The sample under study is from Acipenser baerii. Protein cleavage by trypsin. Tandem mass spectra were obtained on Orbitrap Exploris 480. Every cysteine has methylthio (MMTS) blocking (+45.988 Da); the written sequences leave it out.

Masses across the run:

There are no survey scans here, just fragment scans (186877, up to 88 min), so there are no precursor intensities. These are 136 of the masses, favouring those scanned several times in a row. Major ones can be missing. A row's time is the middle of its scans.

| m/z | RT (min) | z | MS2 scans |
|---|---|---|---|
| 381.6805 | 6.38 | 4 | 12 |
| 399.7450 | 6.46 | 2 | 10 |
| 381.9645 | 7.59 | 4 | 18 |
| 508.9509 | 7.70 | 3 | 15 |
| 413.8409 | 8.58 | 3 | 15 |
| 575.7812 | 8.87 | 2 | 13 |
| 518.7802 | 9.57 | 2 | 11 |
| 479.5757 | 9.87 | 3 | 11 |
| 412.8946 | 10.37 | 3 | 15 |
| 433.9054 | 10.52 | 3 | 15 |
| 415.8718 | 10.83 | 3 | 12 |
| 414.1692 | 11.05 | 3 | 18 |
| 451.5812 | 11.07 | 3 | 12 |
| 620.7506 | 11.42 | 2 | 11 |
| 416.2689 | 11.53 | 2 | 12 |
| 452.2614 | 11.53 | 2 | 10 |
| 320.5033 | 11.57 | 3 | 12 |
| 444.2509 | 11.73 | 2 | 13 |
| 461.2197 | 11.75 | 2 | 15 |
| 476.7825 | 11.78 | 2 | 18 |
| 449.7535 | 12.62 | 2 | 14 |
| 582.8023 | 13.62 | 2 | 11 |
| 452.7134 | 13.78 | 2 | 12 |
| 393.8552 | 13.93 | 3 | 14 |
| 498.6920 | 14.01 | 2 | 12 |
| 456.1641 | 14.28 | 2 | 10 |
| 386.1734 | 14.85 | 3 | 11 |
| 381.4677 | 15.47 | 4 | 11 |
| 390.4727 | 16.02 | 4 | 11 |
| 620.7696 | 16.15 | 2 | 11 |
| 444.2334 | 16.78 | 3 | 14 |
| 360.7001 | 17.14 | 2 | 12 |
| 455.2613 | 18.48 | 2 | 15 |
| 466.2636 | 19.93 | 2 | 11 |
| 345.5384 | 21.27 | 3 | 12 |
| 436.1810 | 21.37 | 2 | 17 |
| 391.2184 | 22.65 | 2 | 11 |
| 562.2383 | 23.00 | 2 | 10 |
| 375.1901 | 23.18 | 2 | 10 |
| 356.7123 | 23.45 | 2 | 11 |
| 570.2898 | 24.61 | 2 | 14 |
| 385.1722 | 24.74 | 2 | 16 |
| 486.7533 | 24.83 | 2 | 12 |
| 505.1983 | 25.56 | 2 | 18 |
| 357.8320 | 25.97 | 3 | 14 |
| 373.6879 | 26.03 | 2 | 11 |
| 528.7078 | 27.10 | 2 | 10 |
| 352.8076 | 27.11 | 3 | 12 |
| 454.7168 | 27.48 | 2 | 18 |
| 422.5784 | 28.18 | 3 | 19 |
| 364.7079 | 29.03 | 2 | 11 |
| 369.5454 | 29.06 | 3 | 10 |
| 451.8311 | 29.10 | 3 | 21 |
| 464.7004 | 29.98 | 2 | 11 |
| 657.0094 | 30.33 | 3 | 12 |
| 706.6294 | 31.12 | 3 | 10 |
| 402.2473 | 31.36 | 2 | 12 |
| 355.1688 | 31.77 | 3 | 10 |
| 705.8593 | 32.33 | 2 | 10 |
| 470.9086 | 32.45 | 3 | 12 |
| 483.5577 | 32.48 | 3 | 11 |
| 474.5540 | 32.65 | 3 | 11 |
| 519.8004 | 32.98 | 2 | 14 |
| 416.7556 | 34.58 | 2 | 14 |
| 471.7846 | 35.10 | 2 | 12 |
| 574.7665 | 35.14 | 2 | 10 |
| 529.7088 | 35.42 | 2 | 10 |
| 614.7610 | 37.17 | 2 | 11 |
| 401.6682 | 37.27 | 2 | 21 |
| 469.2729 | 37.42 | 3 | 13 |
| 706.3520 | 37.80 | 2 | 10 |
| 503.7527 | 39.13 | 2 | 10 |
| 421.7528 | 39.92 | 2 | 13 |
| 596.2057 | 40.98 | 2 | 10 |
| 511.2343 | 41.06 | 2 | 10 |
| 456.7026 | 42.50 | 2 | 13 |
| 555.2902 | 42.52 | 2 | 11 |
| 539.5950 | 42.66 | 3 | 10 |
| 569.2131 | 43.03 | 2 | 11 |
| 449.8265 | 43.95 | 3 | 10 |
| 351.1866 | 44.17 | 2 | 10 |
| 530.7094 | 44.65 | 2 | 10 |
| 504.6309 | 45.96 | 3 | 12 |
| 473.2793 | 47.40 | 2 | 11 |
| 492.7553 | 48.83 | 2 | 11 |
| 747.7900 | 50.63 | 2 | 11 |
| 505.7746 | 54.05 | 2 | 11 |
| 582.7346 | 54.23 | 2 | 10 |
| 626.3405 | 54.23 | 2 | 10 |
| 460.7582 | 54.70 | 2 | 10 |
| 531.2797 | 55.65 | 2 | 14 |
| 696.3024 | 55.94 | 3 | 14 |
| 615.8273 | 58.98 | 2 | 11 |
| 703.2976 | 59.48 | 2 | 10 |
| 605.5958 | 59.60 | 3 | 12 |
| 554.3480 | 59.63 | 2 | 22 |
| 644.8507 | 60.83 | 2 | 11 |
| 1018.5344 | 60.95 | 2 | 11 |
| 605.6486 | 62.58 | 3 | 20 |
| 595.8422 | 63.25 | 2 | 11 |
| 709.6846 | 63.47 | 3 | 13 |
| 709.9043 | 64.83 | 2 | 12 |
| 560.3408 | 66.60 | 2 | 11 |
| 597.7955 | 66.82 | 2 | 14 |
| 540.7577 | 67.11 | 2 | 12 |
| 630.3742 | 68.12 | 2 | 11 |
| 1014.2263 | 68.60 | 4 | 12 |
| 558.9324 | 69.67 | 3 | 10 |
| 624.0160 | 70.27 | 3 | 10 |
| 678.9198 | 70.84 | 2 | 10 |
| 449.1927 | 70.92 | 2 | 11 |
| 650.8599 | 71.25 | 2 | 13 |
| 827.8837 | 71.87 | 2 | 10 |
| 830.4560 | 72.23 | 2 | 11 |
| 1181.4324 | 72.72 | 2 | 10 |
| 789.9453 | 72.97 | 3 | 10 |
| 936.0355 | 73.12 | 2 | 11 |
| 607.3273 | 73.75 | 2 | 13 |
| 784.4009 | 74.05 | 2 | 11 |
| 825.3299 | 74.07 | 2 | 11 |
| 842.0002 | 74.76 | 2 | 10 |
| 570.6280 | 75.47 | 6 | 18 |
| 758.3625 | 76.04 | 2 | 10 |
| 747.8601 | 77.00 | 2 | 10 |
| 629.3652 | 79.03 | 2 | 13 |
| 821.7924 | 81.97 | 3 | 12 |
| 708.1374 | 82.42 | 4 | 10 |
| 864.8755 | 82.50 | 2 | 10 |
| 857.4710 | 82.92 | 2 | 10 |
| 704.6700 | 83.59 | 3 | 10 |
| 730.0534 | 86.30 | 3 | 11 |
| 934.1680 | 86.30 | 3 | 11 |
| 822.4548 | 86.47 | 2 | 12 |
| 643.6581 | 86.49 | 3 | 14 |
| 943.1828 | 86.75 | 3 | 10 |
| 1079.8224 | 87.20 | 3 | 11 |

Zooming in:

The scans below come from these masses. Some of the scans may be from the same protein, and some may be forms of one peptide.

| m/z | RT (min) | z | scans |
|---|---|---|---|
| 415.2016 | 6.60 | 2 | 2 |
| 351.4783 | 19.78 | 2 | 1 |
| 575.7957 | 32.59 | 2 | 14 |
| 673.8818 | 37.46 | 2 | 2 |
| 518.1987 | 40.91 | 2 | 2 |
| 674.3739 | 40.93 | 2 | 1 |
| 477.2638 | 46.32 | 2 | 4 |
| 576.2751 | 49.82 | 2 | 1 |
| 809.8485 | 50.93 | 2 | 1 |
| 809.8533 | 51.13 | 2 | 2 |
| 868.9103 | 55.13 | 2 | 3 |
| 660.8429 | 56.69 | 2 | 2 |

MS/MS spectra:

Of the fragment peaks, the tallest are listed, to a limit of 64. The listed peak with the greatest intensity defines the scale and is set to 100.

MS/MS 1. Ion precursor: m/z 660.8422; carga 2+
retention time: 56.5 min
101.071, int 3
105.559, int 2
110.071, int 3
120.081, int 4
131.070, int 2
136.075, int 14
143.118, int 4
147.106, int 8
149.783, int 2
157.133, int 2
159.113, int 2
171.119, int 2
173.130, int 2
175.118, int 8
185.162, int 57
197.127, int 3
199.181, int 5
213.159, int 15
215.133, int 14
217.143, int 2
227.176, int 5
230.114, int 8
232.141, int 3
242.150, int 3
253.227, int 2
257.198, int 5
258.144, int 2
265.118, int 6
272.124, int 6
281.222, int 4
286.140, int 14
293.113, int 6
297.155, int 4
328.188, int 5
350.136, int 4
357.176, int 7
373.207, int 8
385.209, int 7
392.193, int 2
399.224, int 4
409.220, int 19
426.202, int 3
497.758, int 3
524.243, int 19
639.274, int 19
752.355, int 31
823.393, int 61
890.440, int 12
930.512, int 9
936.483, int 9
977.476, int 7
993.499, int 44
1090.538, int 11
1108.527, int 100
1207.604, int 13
Top hit: IVDGLAIN[+0.9840]DFSR
Reliability: 99%
Protein: Malate dehydrogenase (EOD39_2447, A0A444U1B1, Acipenser ruthenus)
Identified fragments: 120.08 F immonium; 175.12 y_1; 185.16 a_2; 213.16 b_2; 242.15 internal GLA; 272.12 internal VDG; 286.14 internal DGL; 328.19 b_3; 350.14 internal DFS; 357.18 internal DGLA; 385.21 b_4; 392.19 y_3-NH3; 409.22 y_3; 524.24 y_4; 639.27 y_5; 752.36 y_6; 823.39 y_7; 936.48 y_8; 993.50 y_9; 1108.53 y_10; 1207.60 y_11

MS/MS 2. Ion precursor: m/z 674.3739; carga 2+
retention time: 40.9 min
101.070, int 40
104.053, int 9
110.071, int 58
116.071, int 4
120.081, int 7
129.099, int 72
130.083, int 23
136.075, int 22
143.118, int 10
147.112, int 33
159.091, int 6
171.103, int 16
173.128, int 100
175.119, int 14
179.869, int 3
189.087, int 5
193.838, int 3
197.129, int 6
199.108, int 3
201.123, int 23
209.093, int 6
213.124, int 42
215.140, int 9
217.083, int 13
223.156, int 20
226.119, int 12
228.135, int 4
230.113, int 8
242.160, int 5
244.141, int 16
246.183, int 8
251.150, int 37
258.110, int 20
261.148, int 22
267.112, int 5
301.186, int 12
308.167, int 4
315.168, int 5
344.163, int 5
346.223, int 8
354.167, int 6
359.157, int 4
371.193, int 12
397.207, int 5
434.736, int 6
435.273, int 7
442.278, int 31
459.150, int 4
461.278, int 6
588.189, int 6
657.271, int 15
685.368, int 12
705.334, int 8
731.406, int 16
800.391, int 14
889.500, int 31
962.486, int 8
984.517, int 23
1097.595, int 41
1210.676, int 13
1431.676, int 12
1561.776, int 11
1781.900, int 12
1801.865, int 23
Top hit: HLIAIN[+0.9840]QDPLGR
Reliability: 95%
Protein: Alpha-galactosidase (EOD39_19125, A0A444TVV2, Acipenser ruthenus)
Identified fragments: 101.07 Q immonium; 110.07 H immonium; 175.12 y_1; 223.16 a_2; 251.15 b_2; 346.22 b_3-H2O; 435.27 b_4; 442.28 y_4; 685.37 y_6; 800.39 y_7; 984.52 y_9; 1097.60 y_10; 1210.68 y_11

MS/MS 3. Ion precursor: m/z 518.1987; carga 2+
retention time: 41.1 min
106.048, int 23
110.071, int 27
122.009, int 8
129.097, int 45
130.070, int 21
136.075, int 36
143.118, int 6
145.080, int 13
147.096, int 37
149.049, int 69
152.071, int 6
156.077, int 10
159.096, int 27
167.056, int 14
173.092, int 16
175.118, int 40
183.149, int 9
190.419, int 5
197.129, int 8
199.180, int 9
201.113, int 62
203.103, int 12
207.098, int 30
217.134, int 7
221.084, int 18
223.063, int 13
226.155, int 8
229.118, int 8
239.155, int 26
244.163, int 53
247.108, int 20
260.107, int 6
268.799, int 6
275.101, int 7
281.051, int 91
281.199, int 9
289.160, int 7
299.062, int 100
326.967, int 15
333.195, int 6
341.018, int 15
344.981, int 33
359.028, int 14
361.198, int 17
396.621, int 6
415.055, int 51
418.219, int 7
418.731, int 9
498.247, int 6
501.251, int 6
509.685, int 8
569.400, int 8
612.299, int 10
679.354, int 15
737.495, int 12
Top hit: [-17.0265]-QYCNHWR
Reliability: 90%
Protein: Alpha-galactosidase (EOD39_19125, A0A444TVV2, Acipenser ruthenus)
Identified fragments: 110.07 H immonium; 136.08 Y immonium; 175.12 y_1; 247.11 a_2; 275.10 b_2; 361.20 y_2; 509.69 precursor-NH3++; 612.30 y_4

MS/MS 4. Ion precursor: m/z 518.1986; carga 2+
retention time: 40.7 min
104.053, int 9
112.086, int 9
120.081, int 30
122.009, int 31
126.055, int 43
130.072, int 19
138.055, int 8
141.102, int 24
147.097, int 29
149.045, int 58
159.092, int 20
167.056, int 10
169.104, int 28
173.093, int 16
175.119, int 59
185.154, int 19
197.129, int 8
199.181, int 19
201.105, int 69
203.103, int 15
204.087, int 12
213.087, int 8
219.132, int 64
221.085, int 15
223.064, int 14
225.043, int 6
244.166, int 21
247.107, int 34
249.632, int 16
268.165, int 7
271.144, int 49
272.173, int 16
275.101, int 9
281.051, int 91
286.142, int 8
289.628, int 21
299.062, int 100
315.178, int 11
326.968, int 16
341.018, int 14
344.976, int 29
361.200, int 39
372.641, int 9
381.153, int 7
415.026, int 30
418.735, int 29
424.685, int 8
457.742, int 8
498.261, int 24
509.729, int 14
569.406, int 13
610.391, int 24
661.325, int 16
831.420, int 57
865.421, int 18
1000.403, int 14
Same precursor as scan 3 and at about the same time. The peaks in common include that scan's b_2, y_1 and y_2.
Top hit: [-17.0265]-QYCNHWR
Reliability: 90%
Protein: Alpha-galactosidase (EOD39_19125, A0A444TVV2, Acipenser ruthenus)
Identified fragments: 112.09 R-NH3 immonium; 159.09 W immonium; 175.12 y_1; 247.11 a_2; 275.10 b_2; 361.20 y_2; 372.64 y_5-NH3++; 381.15 y_5++; 498.26 y_3

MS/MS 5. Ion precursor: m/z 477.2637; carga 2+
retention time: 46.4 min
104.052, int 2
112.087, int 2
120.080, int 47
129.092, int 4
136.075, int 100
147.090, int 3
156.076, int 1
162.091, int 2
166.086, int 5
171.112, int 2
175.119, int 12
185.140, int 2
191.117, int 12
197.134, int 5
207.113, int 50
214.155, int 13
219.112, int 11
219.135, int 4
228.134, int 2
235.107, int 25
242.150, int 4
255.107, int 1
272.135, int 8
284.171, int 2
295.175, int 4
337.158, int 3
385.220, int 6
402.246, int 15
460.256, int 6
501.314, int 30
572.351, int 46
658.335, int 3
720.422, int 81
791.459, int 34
Top hit: YAFAVLNR
Reliability: 99%
Protein: Alpha-galactosidase (EOD39_19125, A0A444TVV2, Acipenser ruthenus)
Identified fragments: 112.09 R-NH3 immonium; 120.08 F immonium; 136.08 Y immonium; 171.11 internal AV; 175.12 y_1; 191.12 internal AF-CO; 207.11 a_2; 219.11 internal AF; 228.13 internal LN; 235.11 b_2; 272.14 y_2-NH3; 385.22 y_3-NH3; 402.25 y_3; 501.31 y_4; 572.35 y_5

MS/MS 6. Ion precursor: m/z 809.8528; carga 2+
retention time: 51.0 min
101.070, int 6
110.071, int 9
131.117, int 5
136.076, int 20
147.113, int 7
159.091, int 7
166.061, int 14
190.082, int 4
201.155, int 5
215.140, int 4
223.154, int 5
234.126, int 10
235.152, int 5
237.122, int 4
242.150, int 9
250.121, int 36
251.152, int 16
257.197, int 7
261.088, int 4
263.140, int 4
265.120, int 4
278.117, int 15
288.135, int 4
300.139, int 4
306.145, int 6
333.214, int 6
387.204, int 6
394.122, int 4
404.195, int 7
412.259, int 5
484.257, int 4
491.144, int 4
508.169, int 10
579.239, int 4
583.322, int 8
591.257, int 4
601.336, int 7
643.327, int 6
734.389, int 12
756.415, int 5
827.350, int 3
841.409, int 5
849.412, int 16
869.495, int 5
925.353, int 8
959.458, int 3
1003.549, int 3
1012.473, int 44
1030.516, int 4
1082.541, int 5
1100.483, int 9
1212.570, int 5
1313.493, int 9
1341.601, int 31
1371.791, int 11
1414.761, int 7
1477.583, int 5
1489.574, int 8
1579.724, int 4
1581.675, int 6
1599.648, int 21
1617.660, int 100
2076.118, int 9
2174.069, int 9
Top hit: NYDDVYDSWQSVK
Reliability: 99%
Protein: Alpha-galactosidase (EOD39_19125, A0A444TVV2, Acipenser ruthenus)
Identified fragments: 101.07 Q immonium; 136.08 Y immonium; 147.11 y_1; 159.09 W immonium; 250.12 a_2; 261.09 b_2-NH3; 278.12 b_2; 333.21 y_3; 491.14 b_4-NH3; 508.17 b_4; 734.39 y_6; 849.41 y_7; 1012.47 y_8; 1341.60 y_11

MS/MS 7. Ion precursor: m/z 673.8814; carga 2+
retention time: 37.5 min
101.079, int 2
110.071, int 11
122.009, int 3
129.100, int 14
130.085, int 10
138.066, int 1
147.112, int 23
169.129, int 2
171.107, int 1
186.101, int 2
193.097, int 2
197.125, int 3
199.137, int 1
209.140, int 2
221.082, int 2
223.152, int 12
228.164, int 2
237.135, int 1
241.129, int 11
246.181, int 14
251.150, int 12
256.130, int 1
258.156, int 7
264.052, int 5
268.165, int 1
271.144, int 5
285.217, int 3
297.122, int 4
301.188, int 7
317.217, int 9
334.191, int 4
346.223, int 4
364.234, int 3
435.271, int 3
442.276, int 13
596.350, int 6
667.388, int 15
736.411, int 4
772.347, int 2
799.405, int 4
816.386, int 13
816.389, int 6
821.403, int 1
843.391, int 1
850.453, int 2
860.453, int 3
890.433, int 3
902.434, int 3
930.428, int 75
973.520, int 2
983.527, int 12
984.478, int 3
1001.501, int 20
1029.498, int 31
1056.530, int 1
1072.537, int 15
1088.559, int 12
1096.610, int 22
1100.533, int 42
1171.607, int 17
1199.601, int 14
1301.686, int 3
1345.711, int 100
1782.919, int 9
Relative to scan 2, this peptide measures about 0.99 Da lighter. Shared peaks include that scan's b_2, b_4 and y_4. Shifted by that mass: that scan's y_7 to 799.41, y_9 to 983.53, y_10 to 1096.61.
Top hit: HLIAINQDPLGR
Reliability: 90%
Protein: Alpha-galactosidase (EOD39_19125, A0A444TVV2, Acipenser ruthenus)
Identified fragments: 110.07 H immonium; 223.15 a_2; 251.15 b_2; 346.22 b_3-H2O; 364.23 b_3; 435.27 b_4; 442.28 y_4; 596.35 y_11-H2O++; 799.41 y_7; 983.53 y_9; 1096.61 y_10

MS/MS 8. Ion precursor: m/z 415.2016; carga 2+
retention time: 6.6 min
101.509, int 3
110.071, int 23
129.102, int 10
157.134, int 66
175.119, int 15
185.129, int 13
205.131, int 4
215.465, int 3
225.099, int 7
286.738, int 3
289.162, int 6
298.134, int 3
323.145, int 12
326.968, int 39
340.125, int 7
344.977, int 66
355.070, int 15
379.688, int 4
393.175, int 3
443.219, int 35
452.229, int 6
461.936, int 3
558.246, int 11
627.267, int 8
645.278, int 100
Top hit: AISDHMR
Reliability: 99%
Protein: Malate dehydrogenase (EOD39_2447, A0A444U1B1, Acipenser ruthenus)
Identified fragments: 110.07 H immonium; 157.13 a_2; 175.12 y_1; 185.13 b_2; 323.15 y_5++; 340.13 internal SDH; 379.69 y_6++; 443.22 y_3; 558.25 y_4; 627.27 y_5-H2O; 645.28 y_5

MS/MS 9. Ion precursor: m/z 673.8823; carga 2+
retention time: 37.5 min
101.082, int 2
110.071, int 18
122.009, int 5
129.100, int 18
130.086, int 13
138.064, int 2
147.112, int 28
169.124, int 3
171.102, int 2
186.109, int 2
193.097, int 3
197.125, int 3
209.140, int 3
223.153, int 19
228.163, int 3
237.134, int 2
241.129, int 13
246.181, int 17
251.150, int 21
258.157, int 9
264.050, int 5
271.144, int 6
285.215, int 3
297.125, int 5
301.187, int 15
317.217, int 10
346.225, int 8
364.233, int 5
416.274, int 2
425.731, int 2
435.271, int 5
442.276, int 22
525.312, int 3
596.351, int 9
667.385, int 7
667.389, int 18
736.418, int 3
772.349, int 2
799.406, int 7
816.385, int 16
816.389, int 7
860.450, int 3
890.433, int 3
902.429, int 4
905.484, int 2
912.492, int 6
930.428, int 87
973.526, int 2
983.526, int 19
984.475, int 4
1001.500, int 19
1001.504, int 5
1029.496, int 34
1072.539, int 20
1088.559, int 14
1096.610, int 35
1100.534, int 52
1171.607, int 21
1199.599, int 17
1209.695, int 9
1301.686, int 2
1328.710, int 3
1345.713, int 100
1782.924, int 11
Same precursor as scan 7 and at about the same time. Shared peaks include scan 7's b_2, b_3, b_4, y_4, y_7, y_9 and y_10.
Top hit: HLIAINQDPLGR
Reliability: 99%
Protein: Alpha-galactosidase (EOD39_19125, A0A444TVV2, Acipenser ruthenus)
Identified fragments: 110.07 H immonium; 223.15 a_2; 251.15 b_2; 346.23 b_3-H2O; 364.23 b_3; 435.27 b_4; 442.28 y_4; 596.35 y_11-H2O++; 799.41 y_7; 905.48 b_8; 912.49 y_8; 983.53 y_9; 1096.61 y_10; 1209.70 y_11

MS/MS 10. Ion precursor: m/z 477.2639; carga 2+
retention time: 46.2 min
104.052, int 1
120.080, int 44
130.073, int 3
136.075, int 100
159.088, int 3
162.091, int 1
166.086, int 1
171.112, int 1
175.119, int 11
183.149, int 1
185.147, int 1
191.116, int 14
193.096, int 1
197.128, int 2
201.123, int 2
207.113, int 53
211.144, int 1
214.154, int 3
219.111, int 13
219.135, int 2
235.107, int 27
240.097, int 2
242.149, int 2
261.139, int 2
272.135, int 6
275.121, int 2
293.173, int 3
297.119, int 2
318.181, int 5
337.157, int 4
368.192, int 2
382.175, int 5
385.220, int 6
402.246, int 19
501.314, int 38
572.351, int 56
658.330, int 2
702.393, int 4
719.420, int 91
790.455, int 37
Same precursor as scan 5 and at about the same time. Shared peaks include that scan's b_2, y_1, y_3, y_4 and y_5.
Top hit: YAFAVLNR
Reliability: 99%
Protein: Alpha-galactosidase (EOD39_19125, A0A444TVV2, Acipenser ruthenus)
Identified fragments: 120.08 F immonium; 136.08 Y immonium; 171.11 internal AV; 175.12 y_1; 191.12 internal AF-CO; 207.11 a_2; 219.11 internal AF; 235.11 b_2; 272.14 y_2-NH3; 318.18 internal FAV; 382.18 b_3; 385.22 y_3-NH3; 402.25 y_3; 501.31 y_4; 572.35 y_5; 702.39 y_6-NH3; 719.42 y_6; 790.46 y_7

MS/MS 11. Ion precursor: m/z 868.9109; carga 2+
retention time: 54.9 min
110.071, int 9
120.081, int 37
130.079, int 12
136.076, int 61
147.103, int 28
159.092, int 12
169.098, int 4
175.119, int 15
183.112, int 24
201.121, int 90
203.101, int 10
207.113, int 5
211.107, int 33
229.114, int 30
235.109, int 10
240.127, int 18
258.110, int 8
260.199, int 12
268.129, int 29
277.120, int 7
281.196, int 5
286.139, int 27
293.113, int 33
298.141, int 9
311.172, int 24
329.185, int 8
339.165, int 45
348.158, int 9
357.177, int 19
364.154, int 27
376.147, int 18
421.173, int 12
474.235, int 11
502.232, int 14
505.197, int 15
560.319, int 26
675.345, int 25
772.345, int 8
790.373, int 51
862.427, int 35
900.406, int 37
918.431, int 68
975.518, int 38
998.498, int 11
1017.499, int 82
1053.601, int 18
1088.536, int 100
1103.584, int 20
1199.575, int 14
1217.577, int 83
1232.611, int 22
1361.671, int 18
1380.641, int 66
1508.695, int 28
Top hit: EVGAYEAVQDDNWLK
Reliability: 99%
Protein: Malate dehydrogenase (EOD39_2447, A0A444U1B1, Acipenser ruthenus)
Identified fragments: 136.08 Y immonium; 159.09 W immonium; 201.12 a_2; 207.11 internal AY-CO; 211.11 b_2-H2O; 235.11 internal AY; 260.20 y_2; 268.13 b_3-H2O; 286.14 b_3; 293.11 internal YE; 339.17 b_4-H2O; 357.18 b_4; 421.17 internal GAYE; 502.23 b_5-H2O; 560.32 y_4; 675.35 y_5; 790.37 y_6; 918.43 y_7; 1017.50 y_8; 1088.54 y_9; 1199.58 y_10-H2O; 1217.58 y_10; 1380.64 y_11; 1508.70 y_13

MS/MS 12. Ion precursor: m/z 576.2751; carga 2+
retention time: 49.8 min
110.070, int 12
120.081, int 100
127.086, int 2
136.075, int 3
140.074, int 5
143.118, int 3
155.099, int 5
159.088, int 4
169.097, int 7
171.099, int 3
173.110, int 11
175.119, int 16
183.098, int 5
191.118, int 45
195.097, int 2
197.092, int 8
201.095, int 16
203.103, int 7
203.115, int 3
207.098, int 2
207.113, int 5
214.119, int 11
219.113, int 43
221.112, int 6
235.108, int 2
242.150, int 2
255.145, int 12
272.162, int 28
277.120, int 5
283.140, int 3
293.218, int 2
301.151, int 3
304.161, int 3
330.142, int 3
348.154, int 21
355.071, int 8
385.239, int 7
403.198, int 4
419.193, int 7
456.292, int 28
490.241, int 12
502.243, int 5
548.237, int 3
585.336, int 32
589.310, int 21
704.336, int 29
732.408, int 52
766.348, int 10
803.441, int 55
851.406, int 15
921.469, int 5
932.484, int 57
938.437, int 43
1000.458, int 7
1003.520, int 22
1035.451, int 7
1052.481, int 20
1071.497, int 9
Top hit: VNSFDVWER
Reliability: 99%
Protein: Alpha-galactosidase (EOD39_19125, A0A444TVV2, Acipenser ruthenus)
Identified fragments: 120.08 F immonium; 175.12 y_1; 197.09 b_2-NH3; 214.12 b_2; 283.14 b_3-H2O; 301.15 b_3; 304.16 y_2; 490.24 y_3; 589.31 y_4; 704.34 y_5; 851.41 y_6; 938.44 y_7; 1035.45 y_8-NH3; 1052.48 y_8

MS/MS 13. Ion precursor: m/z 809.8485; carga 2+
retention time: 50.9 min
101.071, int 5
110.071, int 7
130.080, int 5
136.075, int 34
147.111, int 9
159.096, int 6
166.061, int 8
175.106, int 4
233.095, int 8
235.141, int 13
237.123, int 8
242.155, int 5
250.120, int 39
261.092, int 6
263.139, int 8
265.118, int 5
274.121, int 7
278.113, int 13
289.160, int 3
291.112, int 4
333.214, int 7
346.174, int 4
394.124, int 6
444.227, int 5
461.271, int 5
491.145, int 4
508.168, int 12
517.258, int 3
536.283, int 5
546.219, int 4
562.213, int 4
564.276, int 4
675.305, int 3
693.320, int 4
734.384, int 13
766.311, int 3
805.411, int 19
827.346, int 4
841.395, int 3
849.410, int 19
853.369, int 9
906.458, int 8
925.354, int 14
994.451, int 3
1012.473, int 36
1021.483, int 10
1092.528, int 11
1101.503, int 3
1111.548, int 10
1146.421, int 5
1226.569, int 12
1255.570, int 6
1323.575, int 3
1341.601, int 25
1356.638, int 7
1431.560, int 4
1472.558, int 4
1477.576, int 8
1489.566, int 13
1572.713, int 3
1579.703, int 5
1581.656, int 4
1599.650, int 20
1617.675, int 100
The same precursor as scan 6 and at about the same time. The peaks in common include scan 6's b_2, b_4, y_1, y_3, y_6, y_7, y_8 and y_11.
Top hit: NYDDVYDSWQSVK
Reliability: 90%
Protein: Alpha-galactosidase (EOD39_19125, A0A444TVV2, Acipenser ruthenus)
Identified fragments: 101.07 Q immonium; 136.08 Y immonium; 147.11 y_1; 250.12 a_2; 278.11 b_2; 333.21 y_3; 394.12 internal YDD; 461.27 y_4; 491.15 b_4-NH3; 508.17 b_4; 734.38 y_6; 849.41 y_7; 1012.47 y_8; 1111.55 y_9; 1226.57 y_10; 1323.58 y_11-H2O; 1341.60 y_11

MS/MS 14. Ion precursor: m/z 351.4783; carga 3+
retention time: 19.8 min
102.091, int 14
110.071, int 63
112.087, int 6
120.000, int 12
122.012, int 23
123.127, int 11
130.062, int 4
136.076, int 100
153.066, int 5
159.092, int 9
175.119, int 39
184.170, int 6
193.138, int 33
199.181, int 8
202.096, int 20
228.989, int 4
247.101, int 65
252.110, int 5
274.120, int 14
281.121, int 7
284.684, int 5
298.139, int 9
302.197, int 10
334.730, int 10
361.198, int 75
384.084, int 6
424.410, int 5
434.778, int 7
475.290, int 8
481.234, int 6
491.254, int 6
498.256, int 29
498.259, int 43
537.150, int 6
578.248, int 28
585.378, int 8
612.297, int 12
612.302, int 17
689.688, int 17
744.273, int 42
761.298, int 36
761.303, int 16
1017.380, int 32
Relative to scan 3, the neutral mass is about 17.03 Da heavier. Shared peaks include that scan's y_1, y_2 and y_4.
Top hit: QYCNHWR
Reliability: 99%
Protein: Alpha-galactosidase (EOD39_19125, A0A444TVV2, Acipenser ruthenus)
Identified fragments: 110.07 H immonium; 112.09 R-NH3 immonium; 136.08 Y immonium; 159.09 W immonium; 175.12 y_1; 252.11 internal NH; 274.12 b_2-H2O; 298.14 y_4-NH3++; 361.20 y_2; 481.23 y_3-NH3; 498.26 y_3; 612.30 y_4; 744.27 y_5-NH3; 761.30 y_5

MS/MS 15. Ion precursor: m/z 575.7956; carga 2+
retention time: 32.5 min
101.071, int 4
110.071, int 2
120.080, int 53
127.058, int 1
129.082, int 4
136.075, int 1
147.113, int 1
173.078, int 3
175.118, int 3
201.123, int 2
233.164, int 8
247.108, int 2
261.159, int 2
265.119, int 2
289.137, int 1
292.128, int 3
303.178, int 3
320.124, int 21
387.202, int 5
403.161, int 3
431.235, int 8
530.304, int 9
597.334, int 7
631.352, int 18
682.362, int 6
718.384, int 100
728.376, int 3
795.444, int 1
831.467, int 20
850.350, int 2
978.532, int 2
Top hit: GDFISTVQQR
Reliability: 99%
Protein: Malate dehydrogenase (EOD39_2447, A0A444U1B1, Acipenser ruthenus)
Identified fragments: 101.07 Q immonium; 120.08 F immonium; 175.12 y_1; 201.12 internal IS; 233.16 internal FI-CO; 261.16 internal FI; 292.13 a_3; 303.18 y_2; 320.12 b_3; 431.24 y_3; 530.30 y_4; 631.35 y_5; 718.38 y_6; 831.47 y_7; 978.53 y_8

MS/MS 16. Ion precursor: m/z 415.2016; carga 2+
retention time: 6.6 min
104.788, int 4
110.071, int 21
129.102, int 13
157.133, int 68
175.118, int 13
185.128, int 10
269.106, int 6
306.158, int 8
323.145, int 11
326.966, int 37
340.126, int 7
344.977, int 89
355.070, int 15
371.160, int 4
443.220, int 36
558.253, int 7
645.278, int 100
The same precursor as scan 8 and at about the same time. The peaks in common include that scan's b_2, y_1, y_3, y_4, y_5 and y_5++.
Top hit: AISDHMR
Reliability: 99%
Protein: Malate dehydrogenase (EOD39_2447, A0A444U1B1, Acipenser ruthenus)
Identified fragments: 110.07 H immonium; 157.13 a_2; 175.12 y_1; 185.13 b_2; 269.11 internal HM; 306.16 y_2; 323.15 y_5++; 340.13 internal SDH; 443.22 y_3; 558.25 y_4; 645.28 y_5

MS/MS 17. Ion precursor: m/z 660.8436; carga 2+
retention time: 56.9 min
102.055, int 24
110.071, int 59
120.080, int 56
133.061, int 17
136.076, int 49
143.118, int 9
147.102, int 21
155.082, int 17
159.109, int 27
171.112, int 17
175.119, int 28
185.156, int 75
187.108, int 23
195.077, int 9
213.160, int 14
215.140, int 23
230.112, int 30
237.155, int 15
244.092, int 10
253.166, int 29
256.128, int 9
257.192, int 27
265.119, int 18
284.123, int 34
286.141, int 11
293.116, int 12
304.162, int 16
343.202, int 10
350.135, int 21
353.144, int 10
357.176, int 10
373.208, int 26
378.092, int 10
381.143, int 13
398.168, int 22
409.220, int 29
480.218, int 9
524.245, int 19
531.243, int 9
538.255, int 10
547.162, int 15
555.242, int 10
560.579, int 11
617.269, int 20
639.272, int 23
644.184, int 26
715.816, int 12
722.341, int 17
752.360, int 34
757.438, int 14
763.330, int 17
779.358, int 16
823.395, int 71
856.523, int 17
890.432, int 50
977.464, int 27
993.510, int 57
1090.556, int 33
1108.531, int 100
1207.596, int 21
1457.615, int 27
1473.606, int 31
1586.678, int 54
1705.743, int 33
The same precursor as scan 1 and at about the same time. Shared peaks include that scan's y_3, y_4, y_5, y_6, y_7, y_9, y_10 and y_11.
Top hit: IVDGLAIN[+0.9840]DFSR
Reliability: 99%
Protein: Malate dehydrogenase (EOD39_2447, A0A444U1B1, Acipenser ruthenus)
Identified fragments: 120.08 F immonium; 175.12 y_1; 213.16 b_2; 286.14 internal DGL; 350.14 internal DFS; 357.18 internal DGLA; 409.22 y_3; 524.25 y_4; 639.27 y_5; 752.36 y_6; 823.40 y_7; 993.51 y_9; 1108.53 y_10; 1207.60 y_11

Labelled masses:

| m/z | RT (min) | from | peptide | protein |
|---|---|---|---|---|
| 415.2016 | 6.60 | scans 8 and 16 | AISDHMR | Malate dehydrogenase (A0A444U1B1) |
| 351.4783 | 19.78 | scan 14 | QYCNHWR | Alpha-galactosidase (A0A444TVV2) |
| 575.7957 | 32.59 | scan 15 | GDFISTVQQR | Malate dehydrogenase (A0A444U1B1) |
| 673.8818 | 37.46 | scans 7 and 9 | HLIAINQDPLGR | Alpha-galactosidase (A0A444TVV2) |
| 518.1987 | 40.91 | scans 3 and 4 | [-17.0265]-QYCNHWR | Alpha-galactosidase (A0A444TVV2) |
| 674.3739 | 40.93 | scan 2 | HLIAIN[+0.9840]QDPLGR | Alpha-galactosidase (A0A444TVV2) |
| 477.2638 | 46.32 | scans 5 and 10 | YAFAVLNR | Alpha-galactosidase (A0A444TVV2) |
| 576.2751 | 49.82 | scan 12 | VNSFDVWER | Alpha-galactosidase (A0A444TVV2) |
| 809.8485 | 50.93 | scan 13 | NYDDVYDSWQSVK | Alpha-galactosidase (A0A444TVV2) |
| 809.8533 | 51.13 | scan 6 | NYDDVYDSWQSVK | Alpha-galactosidase (A0A444TVV2) |
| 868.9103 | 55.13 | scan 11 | EVGAYEAVQDDNWLK | Malate dehydrogenase (A0A444U1B1) |
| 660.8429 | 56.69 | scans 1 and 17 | IVDGLAIN[+0.9840]DFSR | Malate dehydrogenase (A0A444U1B1) |

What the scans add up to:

- Scans 1, 8, 11, 15, 16 and 17: 4 peptides of Malate dehydrogenase (EOD39_2447, A0A444U1B1, Acipenser ruthenus). These scans cover residues 251-275, 294-300 and 344-355 of its 377 residues.
- Scans 2, 3, 4, 5, 6, 7, 9, 10, 12, 13 and 14: 5 peptides of Alpha-galactosidase (EOD39_19125, A0A444TVV2, Acipenser ruthenus). These scans cover residues 173-192, 267-278, 286-294 and 301-308 of its 396 residues.